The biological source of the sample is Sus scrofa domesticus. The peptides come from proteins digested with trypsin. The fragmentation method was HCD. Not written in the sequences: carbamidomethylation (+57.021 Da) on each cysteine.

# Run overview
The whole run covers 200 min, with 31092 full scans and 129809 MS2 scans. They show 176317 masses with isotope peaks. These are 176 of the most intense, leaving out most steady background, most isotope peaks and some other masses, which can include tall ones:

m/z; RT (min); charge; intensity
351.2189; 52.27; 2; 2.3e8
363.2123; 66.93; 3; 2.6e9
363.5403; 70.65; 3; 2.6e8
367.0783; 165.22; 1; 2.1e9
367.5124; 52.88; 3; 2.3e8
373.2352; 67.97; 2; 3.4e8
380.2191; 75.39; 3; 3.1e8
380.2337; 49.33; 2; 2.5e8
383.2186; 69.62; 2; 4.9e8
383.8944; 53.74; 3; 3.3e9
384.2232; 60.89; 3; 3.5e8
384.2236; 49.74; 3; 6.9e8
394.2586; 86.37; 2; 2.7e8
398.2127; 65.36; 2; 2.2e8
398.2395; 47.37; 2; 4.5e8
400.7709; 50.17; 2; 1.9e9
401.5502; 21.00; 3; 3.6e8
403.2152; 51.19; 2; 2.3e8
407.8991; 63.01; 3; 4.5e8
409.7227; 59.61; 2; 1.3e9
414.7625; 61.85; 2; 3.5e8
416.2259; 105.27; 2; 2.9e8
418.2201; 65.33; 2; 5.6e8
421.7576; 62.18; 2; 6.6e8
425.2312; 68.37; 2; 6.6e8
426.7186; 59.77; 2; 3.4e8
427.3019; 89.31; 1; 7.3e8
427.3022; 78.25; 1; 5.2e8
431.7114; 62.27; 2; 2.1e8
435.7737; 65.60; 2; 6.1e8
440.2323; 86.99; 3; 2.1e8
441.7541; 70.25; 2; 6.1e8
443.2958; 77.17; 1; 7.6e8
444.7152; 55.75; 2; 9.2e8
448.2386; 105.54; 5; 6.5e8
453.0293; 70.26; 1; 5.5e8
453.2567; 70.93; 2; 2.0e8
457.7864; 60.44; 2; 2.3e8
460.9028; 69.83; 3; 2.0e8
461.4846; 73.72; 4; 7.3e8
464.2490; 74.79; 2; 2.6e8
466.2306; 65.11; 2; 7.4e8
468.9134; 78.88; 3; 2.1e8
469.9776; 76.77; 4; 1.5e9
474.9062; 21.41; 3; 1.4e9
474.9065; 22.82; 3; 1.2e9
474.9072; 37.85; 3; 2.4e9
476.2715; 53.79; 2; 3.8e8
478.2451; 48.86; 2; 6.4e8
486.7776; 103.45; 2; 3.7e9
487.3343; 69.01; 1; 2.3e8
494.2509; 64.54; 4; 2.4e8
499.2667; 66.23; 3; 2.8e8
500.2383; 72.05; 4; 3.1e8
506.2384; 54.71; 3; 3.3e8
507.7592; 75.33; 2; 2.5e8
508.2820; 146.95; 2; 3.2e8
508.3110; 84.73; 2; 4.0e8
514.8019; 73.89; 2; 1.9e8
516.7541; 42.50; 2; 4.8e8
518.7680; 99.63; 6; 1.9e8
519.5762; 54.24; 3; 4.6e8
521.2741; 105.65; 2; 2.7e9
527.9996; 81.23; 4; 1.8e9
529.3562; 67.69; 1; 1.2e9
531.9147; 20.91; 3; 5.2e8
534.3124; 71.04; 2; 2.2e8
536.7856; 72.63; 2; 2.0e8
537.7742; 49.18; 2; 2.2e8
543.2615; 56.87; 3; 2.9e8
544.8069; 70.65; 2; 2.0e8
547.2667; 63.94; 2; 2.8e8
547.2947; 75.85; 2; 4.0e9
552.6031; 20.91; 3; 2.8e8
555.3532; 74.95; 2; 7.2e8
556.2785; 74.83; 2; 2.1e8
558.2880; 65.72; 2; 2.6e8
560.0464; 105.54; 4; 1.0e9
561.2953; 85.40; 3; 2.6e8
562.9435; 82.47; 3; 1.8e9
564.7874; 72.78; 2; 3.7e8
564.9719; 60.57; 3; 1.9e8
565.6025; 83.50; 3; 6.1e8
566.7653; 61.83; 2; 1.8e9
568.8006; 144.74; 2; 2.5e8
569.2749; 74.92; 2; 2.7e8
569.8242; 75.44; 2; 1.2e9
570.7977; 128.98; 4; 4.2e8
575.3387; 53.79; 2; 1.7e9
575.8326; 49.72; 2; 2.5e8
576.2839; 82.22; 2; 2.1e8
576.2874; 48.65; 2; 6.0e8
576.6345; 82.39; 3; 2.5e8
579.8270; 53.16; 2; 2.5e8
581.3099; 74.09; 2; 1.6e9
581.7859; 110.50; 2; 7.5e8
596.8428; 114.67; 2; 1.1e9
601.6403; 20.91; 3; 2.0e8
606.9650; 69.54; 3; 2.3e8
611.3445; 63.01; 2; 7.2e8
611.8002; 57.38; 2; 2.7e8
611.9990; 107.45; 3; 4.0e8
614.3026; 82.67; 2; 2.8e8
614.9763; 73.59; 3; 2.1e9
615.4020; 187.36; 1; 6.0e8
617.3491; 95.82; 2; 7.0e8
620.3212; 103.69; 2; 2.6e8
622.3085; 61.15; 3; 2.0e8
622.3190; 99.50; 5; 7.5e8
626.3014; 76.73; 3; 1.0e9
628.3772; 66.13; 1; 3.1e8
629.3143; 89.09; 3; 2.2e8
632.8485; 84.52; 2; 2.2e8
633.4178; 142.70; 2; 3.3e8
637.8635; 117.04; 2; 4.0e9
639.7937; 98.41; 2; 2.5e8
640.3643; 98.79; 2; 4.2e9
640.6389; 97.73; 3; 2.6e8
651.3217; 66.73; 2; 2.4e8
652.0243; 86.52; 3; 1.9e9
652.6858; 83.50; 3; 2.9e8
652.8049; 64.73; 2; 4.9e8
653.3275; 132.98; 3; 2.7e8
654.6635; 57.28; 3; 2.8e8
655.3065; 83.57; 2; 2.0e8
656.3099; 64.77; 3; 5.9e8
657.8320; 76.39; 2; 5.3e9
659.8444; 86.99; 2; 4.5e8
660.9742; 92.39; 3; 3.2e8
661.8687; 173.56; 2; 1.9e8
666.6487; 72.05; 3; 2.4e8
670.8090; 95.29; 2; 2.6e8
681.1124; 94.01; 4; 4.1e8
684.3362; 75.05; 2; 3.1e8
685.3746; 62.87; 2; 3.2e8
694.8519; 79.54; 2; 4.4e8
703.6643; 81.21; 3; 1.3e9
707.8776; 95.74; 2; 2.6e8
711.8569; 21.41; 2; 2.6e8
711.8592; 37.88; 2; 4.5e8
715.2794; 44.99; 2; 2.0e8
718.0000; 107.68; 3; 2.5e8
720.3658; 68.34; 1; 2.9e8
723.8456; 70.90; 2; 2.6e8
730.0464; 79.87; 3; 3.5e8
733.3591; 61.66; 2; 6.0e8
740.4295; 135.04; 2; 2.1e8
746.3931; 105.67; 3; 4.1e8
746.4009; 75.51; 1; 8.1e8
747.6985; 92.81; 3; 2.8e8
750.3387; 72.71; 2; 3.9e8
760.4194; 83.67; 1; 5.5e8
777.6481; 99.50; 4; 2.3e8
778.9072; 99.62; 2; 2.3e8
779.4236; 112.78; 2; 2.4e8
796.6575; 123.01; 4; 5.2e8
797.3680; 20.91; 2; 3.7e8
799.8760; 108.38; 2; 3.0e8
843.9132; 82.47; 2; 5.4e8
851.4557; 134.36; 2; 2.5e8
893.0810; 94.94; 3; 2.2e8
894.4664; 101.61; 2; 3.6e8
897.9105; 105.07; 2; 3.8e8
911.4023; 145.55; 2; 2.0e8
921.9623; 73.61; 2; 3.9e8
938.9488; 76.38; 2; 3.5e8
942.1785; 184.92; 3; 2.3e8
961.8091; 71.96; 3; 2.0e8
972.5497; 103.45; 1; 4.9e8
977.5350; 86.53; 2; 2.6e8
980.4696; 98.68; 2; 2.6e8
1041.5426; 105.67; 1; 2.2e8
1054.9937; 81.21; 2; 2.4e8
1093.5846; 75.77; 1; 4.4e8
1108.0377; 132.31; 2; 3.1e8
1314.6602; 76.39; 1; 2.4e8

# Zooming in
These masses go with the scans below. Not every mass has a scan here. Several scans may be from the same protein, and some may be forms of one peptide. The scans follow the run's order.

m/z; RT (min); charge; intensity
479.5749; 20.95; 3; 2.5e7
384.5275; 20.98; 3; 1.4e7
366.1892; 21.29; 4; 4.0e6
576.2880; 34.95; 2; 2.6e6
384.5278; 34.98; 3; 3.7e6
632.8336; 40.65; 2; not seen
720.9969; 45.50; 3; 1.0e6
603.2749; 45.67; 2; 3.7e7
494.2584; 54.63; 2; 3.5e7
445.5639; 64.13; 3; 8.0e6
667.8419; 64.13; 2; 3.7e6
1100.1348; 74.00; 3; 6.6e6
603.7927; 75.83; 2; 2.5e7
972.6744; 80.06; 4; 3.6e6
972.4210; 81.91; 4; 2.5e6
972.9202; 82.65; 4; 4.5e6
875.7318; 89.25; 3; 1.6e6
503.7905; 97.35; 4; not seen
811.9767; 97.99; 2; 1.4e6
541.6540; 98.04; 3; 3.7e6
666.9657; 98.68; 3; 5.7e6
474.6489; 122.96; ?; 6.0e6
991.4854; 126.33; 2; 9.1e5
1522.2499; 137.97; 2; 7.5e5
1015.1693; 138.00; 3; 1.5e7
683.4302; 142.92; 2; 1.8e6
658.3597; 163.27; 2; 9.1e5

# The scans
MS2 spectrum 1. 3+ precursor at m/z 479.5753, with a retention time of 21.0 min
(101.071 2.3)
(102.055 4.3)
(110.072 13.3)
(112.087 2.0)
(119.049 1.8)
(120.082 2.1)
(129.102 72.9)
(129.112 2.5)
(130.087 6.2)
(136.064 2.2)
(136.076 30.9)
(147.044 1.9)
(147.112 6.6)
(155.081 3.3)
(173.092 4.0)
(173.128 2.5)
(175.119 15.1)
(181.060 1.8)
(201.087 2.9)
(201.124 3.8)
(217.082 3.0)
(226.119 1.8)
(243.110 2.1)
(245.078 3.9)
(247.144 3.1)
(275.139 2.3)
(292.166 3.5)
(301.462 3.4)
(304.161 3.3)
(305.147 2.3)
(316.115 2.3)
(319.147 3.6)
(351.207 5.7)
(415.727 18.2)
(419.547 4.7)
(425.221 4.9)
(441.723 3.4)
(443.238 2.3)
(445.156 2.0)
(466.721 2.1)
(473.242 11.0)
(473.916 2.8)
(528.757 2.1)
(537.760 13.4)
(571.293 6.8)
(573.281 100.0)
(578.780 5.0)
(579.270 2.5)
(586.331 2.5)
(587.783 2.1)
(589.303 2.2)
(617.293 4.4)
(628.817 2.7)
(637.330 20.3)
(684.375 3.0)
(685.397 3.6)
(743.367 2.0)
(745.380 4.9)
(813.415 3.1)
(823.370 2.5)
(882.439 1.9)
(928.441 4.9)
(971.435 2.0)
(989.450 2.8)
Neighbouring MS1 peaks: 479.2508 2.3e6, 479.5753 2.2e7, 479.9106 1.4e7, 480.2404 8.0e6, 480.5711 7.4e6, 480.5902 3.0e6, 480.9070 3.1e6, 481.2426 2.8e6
Top hit: YKAEDEIQRER, 99%
Annotation:
ion	m/z
y9^2+	573.281
imm Y	136.076
y10^2+	637.330
y6^2+	415.727
y1	175.119
y8^2+	537.760
y7^2+	473.242
y4-17	571.293
y5^2+	351.207
y10^3+	425.221
y7-17	928.441
imm E	102.055
internal AE-28	173.092
internal ED	245.078
b2	292.166
y2	304.161
y6-17	813.415
internal ED-28	217.082
y5-17	684.375
internal AE	201.087
y10-17^2+	628.817
imm R	129.112
internal AED	316.115
b2-17	275.139
imm Q	101.071
y3-17	443.238
y8-18^2+	528.757
imm R-17	112.087
internal AEDE	445.156

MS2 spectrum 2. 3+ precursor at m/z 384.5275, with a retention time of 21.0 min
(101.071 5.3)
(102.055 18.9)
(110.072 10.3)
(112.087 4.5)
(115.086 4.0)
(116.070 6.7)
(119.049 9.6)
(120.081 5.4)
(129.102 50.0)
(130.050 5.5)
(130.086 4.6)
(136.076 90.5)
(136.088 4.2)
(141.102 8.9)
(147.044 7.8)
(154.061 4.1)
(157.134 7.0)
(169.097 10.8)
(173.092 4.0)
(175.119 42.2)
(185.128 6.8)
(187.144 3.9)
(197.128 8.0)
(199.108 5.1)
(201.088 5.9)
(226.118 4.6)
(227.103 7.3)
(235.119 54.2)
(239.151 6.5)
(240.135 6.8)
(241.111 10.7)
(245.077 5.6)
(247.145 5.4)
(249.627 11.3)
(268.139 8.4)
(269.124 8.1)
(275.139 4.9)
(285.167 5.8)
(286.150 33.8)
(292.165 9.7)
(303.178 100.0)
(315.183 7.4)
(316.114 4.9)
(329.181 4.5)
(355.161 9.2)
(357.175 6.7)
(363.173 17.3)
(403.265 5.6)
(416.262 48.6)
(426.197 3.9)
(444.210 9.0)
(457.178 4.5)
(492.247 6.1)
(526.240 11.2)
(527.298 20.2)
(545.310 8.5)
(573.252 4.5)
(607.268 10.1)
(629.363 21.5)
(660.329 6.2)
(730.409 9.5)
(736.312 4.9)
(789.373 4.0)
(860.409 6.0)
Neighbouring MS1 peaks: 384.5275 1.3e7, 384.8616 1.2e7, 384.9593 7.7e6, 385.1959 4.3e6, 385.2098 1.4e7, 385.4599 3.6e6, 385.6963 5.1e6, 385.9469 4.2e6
Top hit: YKAEDEIQR, 99%
Annotation:
ion	m/z
y2	303.178
imm Y	136.076
y3	416.262
y1	175.119
y2-17	286.150
y4-18	527.298
imm E	102.055
b5	607.268
b2	292.165
internal KAED	444.210
y4	545.310
y5	660.329
b4	492.247
y7	860.409
internal AE	201.088
y2-18	285.167
internal ED	245.077
imm Q	101.071
b6	736.312
internal AED	316.114
b2-17	275.139
imm R-17	112.087
internal KAE	329.181
y6	789.373
internal AE-28	173.092
Likely co-fragmented peptide: PHQYPALTPEQKK, charge 4, m/z 384.96; its peaks: b2 235.119, y3 403.265, b4 526.240, y5 629.363, y6 730.409

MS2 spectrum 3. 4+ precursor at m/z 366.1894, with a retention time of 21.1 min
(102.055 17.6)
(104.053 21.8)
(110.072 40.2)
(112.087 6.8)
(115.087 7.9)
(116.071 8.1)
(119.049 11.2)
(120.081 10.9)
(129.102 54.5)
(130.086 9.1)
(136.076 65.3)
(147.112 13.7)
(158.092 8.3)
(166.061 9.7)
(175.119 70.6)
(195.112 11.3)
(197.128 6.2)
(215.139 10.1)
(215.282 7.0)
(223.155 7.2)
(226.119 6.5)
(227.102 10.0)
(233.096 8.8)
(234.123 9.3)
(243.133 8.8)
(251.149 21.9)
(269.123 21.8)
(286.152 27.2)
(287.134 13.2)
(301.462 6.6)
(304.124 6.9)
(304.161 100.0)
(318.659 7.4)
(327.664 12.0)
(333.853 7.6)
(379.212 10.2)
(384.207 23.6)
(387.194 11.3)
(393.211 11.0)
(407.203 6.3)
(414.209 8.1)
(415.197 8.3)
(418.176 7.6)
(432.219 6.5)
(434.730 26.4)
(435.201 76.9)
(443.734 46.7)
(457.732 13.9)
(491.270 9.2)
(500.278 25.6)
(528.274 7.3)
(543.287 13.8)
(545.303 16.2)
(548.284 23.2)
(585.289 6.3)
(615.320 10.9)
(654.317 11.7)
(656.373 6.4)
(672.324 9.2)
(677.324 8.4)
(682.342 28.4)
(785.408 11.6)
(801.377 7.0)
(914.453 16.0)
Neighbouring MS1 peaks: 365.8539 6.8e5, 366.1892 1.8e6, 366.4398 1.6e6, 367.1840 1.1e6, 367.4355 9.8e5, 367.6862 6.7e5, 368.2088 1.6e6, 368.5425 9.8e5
Top hit: IEREKEELMER, 99%
Annotation:
ion	m/z
y2	304.161
y3	435.201
y1	175.119
y2-18	286.152
a4	500.278
b6-18^2+	384.207
y4	548.284
imm M	104.053
imm E	102.055
b7	914.453
b7^2+	457.732
internal EREK	543.287
y2-17	287.134
b6	785.408
b6^2+	393.211
a2	215.139
b2	243.133
y5	677.324
y1-17	158.092
y3-17	418.176
b4	528.274
imm R-17	112.087
b5	656.373
y9^3+	407.203

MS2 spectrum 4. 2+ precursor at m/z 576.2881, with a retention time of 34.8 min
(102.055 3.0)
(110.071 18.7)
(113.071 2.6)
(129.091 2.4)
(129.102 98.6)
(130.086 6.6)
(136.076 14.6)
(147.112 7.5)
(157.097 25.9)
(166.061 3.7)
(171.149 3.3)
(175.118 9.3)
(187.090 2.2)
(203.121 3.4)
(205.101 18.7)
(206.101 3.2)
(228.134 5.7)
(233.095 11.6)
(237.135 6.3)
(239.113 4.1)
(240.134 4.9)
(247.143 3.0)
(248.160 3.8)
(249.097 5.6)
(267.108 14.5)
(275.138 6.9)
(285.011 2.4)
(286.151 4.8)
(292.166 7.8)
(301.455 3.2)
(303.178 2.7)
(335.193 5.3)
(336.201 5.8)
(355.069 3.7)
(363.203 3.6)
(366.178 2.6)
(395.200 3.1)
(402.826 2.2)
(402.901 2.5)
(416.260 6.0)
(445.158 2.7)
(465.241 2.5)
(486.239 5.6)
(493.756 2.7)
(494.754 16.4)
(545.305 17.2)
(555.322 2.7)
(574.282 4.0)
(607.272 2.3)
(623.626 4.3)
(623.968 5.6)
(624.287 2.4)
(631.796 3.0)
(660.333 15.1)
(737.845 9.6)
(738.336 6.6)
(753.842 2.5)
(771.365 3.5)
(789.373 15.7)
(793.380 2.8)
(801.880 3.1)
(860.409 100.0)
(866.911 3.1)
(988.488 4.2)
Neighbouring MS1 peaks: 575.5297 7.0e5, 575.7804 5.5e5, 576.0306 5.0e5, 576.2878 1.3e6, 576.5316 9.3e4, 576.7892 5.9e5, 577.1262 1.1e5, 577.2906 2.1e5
The same neutral mass as scan 2, in a different charge state, but 14 min later. Shared peaks include scan 2's b5, y1, y2, y3, y4, y5, y6 and y7.
Top hit: YKAEDEIQR, 99%
Annotation:
ion	m/z
y7	860.409
y4	545.305
y8^2+	494.754
y6	789.373
y5	660.333
imm Y	136.076
y1	175.118
b2	292.166
b2-17	275.138
y3	416.260
y8-17^2+	486.239
y2-17	286.151
b3	363.203
y6-18	771.365
imm E	102.055
y2	303.178
internal AEDE	445.158
b5	607.272

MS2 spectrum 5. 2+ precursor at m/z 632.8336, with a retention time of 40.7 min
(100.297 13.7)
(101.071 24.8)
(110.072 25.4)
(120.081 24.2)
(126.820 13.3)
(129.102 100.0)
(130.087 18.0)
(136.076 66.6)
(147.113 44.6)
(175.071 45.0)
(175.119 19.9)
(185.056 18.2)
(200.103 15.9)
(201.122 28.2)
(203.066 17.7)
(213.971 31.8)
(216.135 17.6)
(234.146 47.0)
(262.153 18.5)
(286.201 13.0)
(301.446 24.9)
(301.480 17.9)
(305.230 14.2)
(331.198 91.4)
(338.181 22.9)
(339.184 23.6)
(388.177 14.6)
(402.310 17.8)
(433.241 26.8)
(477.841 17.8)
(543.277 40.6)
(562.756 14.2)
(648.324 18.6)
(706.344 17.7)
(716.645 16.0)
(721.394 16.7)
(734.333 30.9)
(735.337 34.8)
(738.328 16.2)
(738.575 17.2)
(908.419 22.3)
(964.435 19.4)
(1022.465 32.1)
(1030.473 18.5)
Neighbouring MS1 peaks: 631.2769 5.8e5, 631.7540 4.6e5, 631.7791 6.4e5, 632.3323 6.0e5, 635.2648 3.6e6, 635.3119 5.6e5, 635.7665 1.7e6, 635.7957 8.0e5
Top hit: KLSSAAYPDPSK selected as M+1, 99%
Annotation:
ion	m/z
y1-18	129.102
y3	331.198
imm Y	136.076
y2	234.146
y1	147.113
y5	543.277
y10	1022.465
y1-17	130.087
y6	706.344
y2-18	216.135
b7	721.394

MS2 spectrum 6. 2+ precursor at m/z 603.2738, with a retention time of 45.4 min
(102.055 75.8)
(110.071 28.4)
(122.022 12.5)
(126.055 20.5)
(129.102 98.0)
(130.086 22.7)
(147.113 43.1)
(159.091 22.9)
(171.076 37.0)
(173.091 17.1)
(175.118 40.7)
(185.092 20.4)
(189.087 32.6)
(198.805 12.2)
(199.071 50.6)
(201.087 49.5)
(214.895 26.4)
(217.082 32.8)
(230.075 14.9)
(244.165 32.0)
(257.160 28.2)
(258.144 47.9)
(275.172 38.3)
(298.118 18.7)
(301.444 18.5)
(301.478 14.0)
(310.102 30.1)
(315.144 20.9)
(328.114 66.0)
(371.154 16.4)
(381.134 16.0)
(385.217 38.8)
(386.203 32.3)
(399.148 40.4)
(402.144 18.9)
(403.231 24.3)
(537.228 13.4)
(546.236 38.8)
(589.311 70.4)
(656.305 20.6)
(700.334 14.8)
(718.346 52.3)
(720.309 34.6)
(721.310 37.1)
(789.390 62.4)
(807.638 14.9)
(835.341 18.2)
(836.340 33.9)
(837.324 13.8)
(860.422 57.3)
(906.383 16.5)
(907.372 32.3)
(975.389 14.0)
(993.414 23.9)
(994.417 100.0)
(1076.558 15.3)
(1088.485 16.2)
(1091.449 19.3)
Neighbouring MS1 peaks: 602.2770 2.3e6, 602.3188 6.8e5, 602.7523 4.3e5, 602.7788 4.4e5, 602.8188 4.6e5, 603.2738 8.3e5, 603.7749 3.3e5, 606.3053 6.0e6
Top hit: ESEAAEWQQK, 99%
Annotation:
ion	m/z
y1-18	129.102
a1	102.055
y4	589.311
b3-18	328.114
y6	789.390
y7	860.422
y5	718.346
b2-18	199.071
internal EA	201.087
y2-17	258.144
y1	147.113
b4-18	399.148
y3-18	385.217
y2	275.172
b2	217.082
a2	189.087
y3-17	386.203
y2-18	257.160
y3	403.231
imm W	159.091
y1-17	130.086
internal WQ	315.144
internal EA-28	173.091
y5-18	700.334

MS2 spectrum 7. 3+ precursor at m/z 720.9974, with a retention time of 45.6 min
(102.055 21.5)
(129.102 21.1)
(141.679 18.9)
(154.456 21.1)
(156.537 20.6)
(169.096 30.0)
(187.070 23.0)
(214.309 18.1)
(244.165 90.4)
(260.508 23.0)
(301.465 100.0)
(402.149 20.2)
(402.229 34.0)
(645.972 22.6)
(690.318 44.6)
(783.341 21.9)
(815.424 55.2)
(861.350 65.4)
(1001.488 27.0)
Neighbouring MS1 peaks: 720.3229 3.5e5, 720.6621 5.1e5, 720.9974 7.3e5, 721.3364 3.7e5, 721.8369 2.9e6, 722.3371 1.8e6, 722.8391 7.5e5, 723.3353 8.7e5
Top hit: KDENESSAPAEGEGGSELQPK selected as M+2, 60%
Annotation:
ion	m/z
y2	244.165
b8	861.350
y8	815.424
y10	1001.488
imm E	102.055
y1-18	129.102

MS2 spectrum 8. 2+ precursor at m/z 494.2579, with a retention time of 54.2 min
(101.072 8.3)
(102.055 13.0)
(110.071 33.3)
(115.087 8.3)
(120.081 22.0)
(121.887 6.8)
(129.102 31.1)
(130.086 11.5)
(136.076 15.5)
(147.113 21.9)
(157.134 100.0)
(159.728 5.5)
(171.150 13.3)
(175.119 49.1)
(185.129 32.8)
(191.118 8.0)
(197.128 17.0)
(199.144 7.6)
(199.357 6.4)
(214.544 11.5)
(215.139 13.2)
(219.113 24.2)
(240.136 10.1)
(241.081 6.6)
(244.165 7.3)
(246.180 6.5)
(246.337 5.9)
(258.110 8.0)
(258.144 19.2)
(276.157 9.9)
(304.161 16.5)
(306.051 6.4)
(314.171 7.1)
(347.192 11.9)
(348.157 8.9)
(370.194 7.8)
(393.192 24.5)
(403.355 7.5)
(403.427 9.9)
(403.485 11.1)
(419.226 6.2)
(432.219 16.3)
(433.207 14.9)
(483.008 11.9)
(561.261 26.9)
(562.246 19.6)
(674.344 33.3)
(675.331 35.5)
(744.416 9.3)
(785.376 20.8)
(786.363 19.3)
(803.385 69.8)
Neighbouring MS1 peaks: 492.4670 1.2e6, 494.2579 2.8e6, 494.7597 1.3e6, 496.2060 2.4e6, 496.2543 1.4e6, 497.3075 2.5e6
Top hit: ALELEQER, 75%; alternatively ALQLEEER, 15%
Another sequence also explains some of the peaks.
Annotation under the best match:
ion	m/z
a2	157.134
y6	803.385
y1	175.119
y5	674.344
b2	185.129
y4	561.261
y6-18^2+	393.192
y6-18	785.376
y6-17	786.363
y2	304.161
y3	432.219
imm E	102.055
imm Q	101.072
internal EQ	258.110
b3	314.171

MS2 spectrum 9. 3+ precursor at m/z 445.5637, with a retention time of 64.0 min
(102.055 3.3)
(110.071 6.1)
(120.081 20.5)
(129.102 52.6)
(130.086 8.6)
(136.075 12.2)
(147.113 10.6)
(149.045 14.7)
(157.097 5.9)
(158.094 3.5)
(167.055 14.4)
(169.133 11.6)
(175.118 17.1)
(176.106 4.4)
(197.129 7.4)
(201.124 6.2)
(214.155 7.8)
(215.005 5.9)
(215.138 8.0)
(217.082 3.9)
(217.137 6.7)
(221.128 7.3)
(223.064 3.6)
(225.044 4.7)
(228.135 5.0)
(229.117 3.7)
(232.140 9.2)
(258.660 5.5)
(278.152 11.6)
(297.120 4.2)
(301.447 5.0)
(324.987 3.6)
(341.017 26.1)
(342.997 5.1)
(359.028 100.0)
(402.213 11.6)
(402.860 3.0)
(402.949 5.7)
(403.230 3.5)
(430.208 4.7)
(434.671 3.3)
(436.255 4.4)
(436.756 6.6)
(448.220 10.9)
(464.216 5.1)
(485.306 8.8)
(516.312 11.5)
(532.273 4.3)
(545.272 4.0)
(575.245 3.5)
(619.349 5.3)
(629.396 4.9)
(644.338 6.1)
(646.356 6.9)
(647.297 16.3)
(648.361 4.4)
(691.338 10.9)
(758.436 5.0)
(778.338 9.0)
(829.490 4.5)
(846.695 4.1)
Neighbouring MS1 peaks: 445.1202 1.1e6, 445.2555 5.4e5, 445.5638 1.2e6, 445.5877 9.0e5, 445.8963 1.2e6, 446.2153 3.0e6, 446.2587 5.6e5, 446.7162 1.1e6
Top hit: KFGDPVVQADMK, 99%
Annotation:
ion	m/z
y1-18	129.102
imm F	120.081
y2	278.152
y6	691.338
b4	448.220
y1	147.113
y1-17	130.086
b6	644.338
y4	464.216
b4-18	430.208
b5	545.272
y5-17	575.245
b3-18^2+	158.094

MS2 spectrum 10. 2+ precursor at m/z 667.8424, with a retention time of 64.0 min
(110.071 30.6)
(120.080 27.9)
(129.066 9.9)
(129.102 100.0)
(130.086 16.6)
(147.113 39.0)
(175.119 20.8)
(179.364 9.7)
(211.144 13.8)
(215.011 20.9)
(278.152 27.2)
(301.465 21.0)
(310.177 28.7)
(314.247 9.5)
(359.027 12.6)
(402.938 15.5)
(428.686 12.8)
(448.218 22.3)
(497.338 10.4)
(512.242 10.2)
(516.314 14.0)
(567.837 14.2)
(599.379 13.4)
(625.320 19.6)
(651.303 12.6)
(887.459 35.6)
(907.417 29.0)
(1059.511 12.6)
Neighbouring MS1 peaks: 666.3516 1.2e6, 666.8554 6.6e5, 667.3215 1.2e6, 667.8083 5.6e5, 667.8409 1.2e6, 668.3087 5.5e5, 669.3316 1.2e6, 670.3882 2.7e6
Same neutral mass as scan 9, at another charge and at about the same time. The peaks in common include that scan's b4, y1 and y2.
Top hit: KFGDPVVQADMK, 90%
Annotation:
ion	m/z
y1-18	129.102
y1	147.113
y8	887.459
imm F	120.080
y2	278.152
b4	448.218
y1-17	130.086
y10	1059.511

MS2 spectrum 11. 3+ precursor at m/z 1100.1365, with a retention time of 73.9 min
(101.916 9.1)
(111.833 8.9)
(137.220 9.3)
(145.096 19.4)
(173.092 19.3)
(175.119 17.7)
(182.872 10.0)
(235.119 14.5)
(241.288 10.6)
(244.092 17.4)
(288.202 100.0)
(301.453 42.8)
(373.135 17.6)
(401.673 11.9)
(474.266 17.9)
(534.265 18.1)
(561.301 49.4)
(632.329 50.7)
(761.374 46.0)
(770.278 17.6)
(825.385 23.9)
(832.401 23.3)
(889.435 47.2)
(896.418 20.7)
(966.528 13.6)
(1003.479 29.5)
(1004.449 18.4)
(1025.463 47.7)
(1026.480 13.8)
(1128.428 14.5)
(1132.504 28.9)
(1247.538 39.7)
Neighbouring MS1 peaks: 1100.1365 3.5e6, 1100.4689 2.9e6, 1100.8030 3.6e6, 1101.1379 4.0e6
Top hit: TAMSTPHVAEPAENDQDEQDENGAEASADLR, 99%
Annotation:
ion	m/z
y2	288.202
y6	632.329
y5	561.301
b10	1025.463
y9	889.435
y7	761.374
y12	1247.538
y10	1003.479
y11	1132.504
b8	825.385
y8	832.401
b9	896.418
a2	145.096
b2	173.092
internal PHVAE	534.265
y4	474.266
y1	175.119
internal QDE	373.135
internal EN	244.092
internal PH	235.119

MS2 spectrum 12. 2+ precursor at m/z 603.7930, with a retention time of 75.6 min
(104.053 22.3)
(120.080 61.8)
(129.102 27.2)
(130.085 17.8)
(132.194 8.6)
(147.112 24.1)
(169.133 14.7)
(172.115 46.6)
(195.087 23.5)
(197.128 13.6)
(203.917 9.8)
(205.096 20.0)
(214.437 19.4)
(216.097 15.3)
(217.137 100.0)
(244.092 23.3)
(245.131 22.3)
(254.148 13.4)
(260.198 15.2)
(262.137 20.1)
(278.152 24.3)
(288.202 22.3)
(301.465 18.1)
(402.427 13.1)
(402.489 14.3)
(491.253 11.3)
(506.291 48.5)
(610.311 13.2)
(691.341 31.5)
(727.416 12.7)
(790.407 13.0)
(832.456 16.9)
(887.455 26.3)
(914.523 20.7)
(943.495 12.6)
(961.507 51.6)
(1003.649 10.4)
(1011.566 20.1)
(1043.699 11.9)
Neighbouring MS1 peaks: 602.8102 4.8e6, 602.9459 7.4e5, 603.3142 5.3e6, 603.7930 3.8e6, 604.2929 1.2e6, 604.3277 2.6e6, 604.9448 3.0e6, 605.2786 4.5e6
Relative to scan 9, this peptide measures about 128.10 Da lighter. Recurring here: scan 9's y1, y2 and y6.
Top hit: FGDPVVQADMK, 99%
Annotation:
ion	m/z
imm F	120.080
y6	691.341
y1-18	129.102
y8	887.455
y2	278.152
y1	147.112
imm M	104.053
b2	205.096
y1-17	130.085
y7	790.407

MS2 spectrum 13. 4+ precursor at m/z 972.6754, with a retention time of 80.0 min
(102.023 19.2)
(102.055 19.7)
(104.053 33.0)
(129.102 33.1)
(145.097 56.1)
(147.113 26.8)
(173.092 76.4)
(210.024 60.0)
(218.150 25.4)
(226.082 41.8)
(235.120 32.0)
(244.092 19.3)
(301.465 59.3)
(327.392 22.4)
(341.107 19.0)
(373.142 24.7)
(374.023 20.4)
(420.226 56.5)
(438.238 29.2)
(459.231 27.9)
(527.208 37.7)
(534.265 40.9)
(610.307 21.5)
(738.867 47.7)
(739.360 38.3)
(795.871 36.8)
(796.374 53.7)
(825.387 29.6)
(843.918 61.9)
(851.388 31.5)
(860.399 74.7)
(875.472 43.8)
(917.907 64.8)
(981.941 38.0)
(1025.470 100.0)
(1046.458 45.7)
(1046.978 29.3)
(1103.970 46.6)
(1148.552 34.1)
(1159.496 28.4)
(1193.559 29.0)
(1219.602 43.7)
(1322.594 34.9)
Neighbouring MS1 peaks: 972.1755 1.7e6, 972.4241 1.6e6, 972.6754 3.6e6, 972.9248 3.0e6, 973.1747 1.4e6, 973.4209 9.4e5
Top hit: TAMSTPHVAEPAENDQDEQDENGAEASADLRADAMAK selected as M+2, 95%
Annotation:
ion	m/z
b10	1025.470
b2	173.092
y17^2+	860.399
y18^2+	917.907
y4	420.226
a2	145.097
y16^2+ isotope	796.374
y15^2+	738.867
y21^2+	1103.970
y20^2+	1046.458
y8	875.472
y12	1219.602
internal EN-18	226.082
internal PHVAE	534.265
y19^2+	981.941
internal PAEND	527.208
y16^2+	795.871
b13	1322.594
y11	1148.552
y1-18	129.102
imm M	104.053
internal PH	235.120
y17-18^2+	851.388
b8	825.387
y8^2+	438.238
b12	1193.559
y22-17^2+	1159.496
y1	147.113
y2	218.150
y12^2+	610.307
imm E	102.055
internal EN	244.092

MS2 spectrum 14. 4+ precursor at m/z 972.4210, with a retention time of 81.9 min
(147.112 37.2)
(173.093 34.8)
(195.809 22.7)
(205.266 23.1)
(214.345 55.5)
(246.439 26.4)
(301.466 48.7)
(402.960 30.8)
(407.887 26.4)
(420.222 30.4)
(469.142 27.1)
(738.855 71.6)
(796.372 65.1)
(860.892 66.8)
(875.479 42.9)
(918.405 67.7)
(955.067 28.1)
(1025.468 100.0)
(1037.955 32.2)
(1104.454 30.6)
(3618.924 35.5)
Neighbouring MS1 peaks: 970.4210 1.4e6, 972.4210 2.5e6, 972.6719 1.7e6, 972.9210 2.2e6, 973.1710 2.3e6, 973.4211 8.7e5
Top hit: TAMSTPHVAEPAENDQDEQDEN[Deamidated]GAEASADLRADAMAK, 90%
Annotation:
ion	m/z
b10	1025.468
y15^2+	738.855
y18^2+	918.405
y17^2+	860.892
y16^2+	796.372
y8	875.479
y1	147.112
b2	173.093
y20-18^2+	1037.955
y21^2+	1104.454
y4	420.222

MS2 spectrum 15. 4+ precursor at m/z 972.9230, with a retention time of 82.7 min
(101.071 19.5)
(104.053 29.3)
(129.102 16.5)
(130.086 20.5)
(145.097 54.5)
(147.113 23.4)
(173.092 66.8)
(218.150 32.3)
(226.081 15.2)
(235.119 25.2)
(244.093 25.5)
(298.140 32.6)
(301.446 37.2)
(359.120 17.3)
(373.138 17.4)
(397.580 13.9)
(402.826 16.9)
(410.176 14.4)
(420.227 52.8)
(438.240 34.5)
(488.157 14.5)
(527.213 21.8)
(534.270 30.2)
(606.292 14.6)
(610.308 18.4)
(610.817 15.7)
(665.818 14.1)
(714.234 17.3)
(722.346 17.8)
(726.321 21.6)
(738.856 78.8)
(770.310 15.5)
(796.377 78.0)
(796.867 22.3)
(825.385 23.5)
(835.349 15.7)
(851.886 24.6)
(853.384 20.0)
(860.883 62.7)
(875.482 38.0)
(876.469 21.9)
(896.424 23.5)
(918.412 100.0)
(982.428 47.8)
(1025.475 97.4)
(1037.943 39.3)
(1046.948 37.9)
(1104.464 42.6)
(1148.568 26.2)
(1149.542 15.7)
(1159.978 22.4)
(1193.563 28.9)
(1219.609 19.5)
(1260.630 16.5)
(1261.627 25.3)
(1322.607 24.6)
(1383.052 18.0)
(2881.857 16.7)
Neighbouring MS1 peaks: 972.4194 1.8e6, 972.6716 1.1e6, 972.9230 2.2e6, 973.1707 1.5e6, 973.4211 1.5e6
Top hit: TAMSTPHVAEPAENDQDEQDEN[Deamidated]GAEASADLRADAMAK selected as M+2, 90%
Annotation:
ion	m/z
y18^2+	918.412
b10	1025.475
y15^2+	738.856
y16^2+	796.377
b2	173.092
y17^2+	860.883
a2	145.097
y4	420.227
y19^2+	982.428
y21^2+	1104.464
y20-18^2+	1037.943
y8	875.482
y20^2+	1046.948
y8^2+	438.240
internal AEP	298.140
y2	218.150
internal PHVAE	534.270
imm M	104.053
b12	1193.563
y11	1148.568
internal EN	244.093
internal PH	235.119
b13	1322.607
y17-18^2+	851.886
b9	896.424
b8	825.385
y1	147.113
y22-17^2+	1159.978
b7	726.321
y1-17	130.086
imm Q	101.071
y12	1219.609
y12^2+	610.308
y26^2+	1383.052
internal END	359.120
y1-18	129.102
internal EN-18	226.081
y6	606.292
y13-18^2+	665.818

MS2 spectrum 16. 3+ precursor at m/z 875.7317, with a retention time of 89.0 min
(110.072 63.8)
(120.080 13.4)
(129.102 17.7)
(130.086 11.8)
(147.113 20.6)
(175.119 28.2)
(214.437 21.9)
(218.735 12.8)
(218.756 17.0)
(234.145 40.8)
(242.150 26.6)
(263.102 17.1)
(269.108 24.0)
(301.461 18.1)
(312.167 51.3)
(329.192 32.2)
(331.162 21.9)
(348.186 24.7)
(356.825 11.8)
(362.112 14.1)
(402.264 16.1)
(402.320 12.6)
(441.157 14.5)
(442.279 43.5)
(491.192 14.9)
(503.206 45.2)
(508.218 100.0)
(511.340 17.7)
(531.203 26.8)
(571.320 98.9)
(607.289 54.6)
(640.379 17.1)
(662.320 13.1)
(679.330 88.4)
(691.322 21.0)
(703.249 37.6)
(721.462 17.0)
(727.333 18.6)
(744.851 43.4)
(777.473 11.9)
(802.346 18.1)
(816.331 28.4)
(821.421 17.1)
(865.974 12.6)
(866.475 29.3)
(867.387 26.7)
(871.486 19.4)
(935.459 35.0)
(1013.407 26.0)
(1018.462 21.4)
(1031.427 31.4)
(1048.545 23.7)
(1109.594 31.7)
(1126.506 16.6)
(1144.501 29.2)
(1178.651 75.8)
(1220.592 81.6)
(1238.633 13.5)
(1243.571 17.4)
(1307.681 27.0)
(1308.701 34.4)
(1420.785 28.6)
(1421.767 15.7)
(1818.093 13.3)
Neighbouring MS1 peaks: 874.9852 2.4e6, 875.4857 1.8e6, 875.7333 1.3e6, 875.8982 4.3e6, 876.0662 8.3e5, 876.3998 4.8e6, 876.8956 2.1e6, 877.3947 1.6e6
Top hit: CLSFNPRFDMHGDINTIVCNSK, 99%
Annotation:
ion	m/z
b4	508.218
y12^2+	679.330
y11	1220.592
imm H	110.072
y5	607.289
y13^2+	744.851
y2	234.145
y8	935.459
internal FDMH	531.203
y15-17^2+	867.387
y3	348.186
y9	1048.545
y3-17	331.162
y1	147.113
y1-18	129.102
y7	821.421
y4-17	491.192
internal DMHG	441.157
internal CNS	362.112
imm F	120.080
y1-17	130.086

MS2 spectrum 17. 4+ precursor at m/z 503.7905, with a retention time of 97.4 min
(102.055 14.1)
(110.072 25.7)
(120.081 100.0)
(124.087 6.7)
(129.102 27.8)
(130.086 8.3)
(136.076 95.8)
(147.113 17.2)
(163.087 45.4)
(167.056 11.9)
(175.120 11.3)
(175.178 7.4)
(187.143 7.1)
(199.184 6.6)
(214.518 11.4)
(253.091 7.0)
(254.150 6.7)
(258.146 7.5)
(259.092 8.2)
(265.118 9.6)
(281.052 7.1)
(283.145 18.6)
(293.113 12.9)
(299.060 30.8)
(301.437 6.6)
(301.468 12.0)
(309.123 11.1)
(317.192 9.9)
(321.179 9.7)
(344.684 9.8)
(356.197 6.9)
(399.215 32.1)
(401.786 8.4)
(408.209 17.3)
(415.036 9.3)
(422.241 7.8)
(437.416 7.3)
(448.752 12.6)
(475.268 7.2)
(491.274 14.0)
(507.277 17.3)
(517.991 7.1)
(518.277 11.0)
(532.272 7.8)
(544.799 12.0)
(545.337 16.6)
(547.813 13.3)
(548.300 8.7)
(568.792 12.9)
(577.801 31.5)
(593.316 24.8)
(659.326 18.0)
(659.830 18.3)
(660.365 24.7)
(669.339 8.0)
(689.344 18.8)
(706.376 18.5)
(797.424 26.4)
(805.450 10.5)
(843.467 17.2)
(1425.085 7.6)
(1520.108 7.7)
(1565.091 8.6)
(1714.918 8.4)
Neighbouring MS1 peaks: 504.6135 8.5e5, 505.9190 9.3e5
Top hit: KKPAGPSVSELIVQAVSSSK, 90%
Annotation:
ion	m/z
b2^2+	129.102
y7-17	689.344
y7	706.376
y4	408.209
y5	507.277
y1	147.113
imm E	102.055
b10^2+	491.274
b11^2+	547.813
y8	805.450
y7-18^2+	344.684
y3	321.179
y1-17	130.086

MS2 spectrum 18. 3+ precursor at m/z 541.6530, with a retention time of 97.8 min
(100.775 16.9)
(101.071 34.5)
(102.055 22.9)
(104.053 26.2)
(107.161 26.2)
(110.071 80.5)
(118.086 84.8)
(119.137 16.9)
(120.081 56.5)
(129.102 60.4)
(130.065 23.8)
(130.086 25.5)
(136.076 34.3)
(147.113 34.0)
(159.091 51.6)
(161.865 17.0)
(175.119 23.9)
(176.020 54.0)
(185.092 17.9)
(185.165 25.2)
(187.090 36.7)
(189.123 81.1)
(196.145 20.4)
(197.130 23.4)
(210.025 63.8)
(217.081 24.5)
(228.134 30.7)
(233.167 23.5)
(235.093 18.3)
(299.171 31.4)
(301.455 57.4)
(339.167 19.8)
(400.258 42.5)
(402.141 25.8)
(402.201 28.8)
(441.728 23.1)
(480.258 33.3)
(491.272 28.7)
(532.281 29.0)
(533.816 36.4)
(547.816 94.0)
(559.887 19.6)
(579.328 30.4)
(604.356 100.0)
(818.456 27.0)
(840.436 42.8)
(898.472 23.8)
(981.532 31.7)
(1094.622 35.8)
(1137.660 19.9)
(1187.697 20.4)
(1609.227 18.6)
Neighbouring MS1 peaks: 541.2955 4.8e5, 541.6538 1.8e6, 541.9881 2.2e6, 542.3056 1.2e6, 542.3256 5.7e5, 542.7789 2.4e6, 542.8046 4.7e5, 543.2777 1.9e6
Compared with scan 17, the neutral mass is about 389.20 Da lighter. The peaks in common include that scan's b2^2+, b10^2+ and b11^2+. Shifted by that mass: that scan's y5 to 118.086 (y1 here).
Top hit: KKPAGPSVSELIVQAV, 90%
Annotation:
ion	m/z
b12^2+	604.356
b11^2+	547.816
y1	118.086
y2	189.123
b2^2+	129.102
b11	1094.622
imm Q	101.071
b10	981.532
y3-18	299.171
b10^2+	491.272
imm E	102.055

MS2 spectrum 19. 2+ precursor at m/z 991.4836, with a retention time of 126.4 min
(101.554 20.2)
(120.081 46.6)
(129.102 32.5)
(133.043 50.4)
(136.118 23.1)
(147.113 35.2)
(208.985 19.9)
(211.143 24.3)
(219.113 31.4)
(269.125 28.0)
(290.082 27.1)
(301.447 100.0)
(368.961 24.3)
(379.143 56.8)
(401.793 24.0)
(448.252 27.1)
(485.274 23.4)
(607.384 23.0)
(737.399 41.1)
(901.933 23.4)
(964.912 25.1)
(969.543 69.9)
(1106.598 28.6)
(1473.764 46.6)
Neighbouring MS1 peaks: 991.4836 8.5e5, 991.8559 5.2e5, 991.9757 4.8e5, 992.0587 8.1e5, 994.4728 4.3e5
Top hit: AFCEPGNVDNNGVLSFIK selected as M+1, 90%
Annotation:
ion	m/z
b3	379.143
imm C(cam)	133.043
y14	1473.764
imm F	120.081
y14^2+	737.399
y1	147.113
y1-18	129.102
b2	219.113
y10	1106.598
internal PGN	269.125
y5	607.384

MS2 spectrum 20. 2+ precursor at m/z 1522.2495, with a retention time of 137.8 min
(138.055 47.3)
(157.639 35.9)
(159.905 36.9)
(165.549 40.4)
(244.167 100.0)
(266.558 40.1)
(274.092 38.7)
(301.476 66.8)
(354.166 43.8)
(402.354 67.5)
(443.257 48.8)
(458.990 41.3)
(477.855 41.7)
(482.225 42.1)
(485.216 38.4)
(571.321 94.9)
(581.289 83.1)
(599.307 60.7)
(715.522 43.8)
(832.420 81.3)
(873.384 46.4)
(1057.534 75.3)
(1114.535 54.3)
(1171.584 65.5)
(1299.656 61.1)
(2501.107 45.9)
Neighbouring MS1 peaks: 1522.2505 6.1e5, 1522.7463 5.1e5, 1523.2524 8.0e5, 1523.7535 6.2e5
Top hit: ELEQVCNPIISGLYQGAGGPGAGGFGAQAPK, 90%
Annotation:
ion	m/z
y2	244.167
y6	571.321
b5-18	581.289
y9	832.420
y12	1057.534
y14	1171.584
y16	1299.656
b5	599.307
y4	443.257
b7	873.384
b3-18	354.166
b4-18	482.225
internal CNPI	485.216

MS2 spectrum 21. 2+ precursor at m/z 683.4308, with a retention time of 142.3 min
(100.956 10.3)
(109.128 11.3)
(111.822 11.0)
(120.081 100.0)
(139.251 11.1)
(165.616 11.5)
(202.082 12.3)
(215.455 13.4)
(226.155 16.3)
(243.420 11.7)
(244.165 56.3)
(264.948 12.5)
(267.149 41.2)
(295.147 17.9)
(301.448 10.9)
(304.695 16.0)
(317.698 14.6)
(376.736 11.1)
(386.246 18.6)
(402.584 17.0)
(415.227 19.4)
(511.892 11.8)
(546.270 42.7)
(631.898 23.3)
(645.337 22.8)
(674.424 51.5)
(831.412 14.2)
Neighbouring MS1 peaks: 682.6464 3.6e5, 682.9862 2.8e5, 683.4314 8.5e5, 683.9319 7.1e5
Top hit: no confident match

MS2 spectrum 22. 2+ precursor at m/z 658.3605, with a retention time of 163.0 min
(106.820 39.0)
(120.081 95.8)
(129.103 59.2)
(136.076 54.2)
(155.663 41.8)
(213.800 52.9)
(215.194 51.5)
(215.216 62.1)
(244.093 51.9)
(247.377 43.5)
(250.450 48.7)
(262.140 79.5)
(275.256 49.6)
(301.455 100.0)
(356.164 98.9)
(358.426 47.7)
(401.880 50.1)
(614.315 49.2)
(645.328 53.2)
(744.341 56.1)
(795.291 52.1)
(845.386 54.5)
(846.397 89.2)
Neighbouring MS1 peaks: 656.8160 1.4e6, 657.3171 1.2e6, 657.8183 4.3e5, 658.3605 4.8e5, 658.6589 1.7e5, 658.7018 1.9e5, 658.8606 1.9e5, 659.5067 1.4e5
Top hit: no peptide assigned

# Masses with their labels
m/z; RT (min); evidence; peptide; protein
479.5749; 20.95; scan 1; YKAEDEIQRER; HSPA1B (or a close relative)
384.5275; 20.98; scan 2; YKAEDEIQR; HSPA1B (or a close relative)
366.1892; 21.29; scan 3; IEREKEELMER; MSN (or a close relative)
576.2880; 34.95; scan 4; YKAEDEIQR; HSPA1B (or a close relative)
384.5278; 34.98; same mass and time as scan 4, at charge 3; YKAEDEIQR; HSPA1B (or a close relative)
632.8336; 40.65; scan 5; KLSSAAYPDPSK selected as M+1; FNDC5
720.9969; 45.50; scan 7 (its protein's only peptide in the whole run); KDENESSAPAEGEGGSELQPK selected as M+2 (uncertain); TERF2, if the peptide is right (rests on one peptide)
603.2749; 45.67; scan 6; ESEAAEWQQK; MSN
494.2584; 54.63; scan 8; ALELEQER (uncertain); a variant or close relative of MSN, if the peptide is right
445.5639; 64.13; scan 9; KFGDPVVQADMK; HSPA1B
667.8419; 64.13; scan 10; KFGDPVVQADMK; HSPA1B
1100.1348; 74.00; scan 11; TAMSTPHVAEPAENDQDEQDENGAEASADLR; a variant or close relative of MSN
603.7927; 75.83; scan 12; FGDPVVQADMK; HSPA1B
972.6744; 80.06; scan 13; TAMSTPHVAEPAENDQDEQDENGAEASADLRADAMAK selected as M+2; a variant or close relative of MSN
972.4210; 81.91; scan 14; TAMSTPHVAEPAENDQDEQDEN[Deamidated]GAEASADLRADAMAK; a variant or close relative of MSN
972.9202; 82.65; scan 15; TAMSTPHVAEPAENDQDEQDEN[Deamidated]GAEASADLRADAMAK selected as M+2; a variant or close relative of MSN
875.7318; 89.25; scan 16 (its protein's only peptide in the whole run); CLSFNPRFDMHGDINTIVCNSK; Galectin (Q7M2S1) (rests on one peptide)
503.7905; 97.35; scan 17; KKPAGPSVSELIVQAVSSSK; a variant or close relative of Histone H2B (A0A8W4FCQ5)
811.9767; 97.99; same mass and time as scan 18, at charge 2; KKPAGPSVSELIVQAV; a variant or close relative of Histone H2B (A0A8W4FCQ5)
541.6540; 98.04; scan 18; KKPAGPSVSELIVQAV; a variant or close relative of Histone H2B (A0A8W4FCQ5)
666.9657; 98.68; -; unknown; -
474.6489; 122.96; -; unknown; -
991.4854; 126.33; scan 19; AFCEPGNVDNNGVLSFIK selected as M+1; FNDC5
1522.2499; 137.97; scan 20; ELEQVCNPIISGLYQGAGGPGAGGFGAQAPK; HSPA1B
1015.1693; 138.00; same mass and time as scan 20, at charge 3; ELEQVCNPIISGLYQGAGGPGAGGFGAQAPK; HSPA1B
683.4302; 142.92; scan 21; unknown; -
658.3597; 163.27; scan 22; unknown; -

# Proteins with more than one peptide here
- Scans 1, 2, 4, 9, 10, 12 and 20: 5 peptides of Heat shock 70 kDa protein 1B (HSPA1B, Q6S4N2). These scans cover residues 77-88, 525-535 and 598-628 of its 641 residues. 2 of the peptides could also come from a close relative.
- Scans 3, 6, 11, 13, 14 and 15: 4 peptides of Moesin (MSN, P26042) or of its close relatives. Scan 8 may belong here too.
- Scans 5 and 19: 2 peptides of Tyrosine--tRNA ligase (FNDC5, A0A8D0W7B9). These scans cover residues 331-348 and 418-429 of its 611 residues.
- Scans 17 and 18: 2 peptides of Histone H2B (A0A8W4FCQ5) or of its close relatives.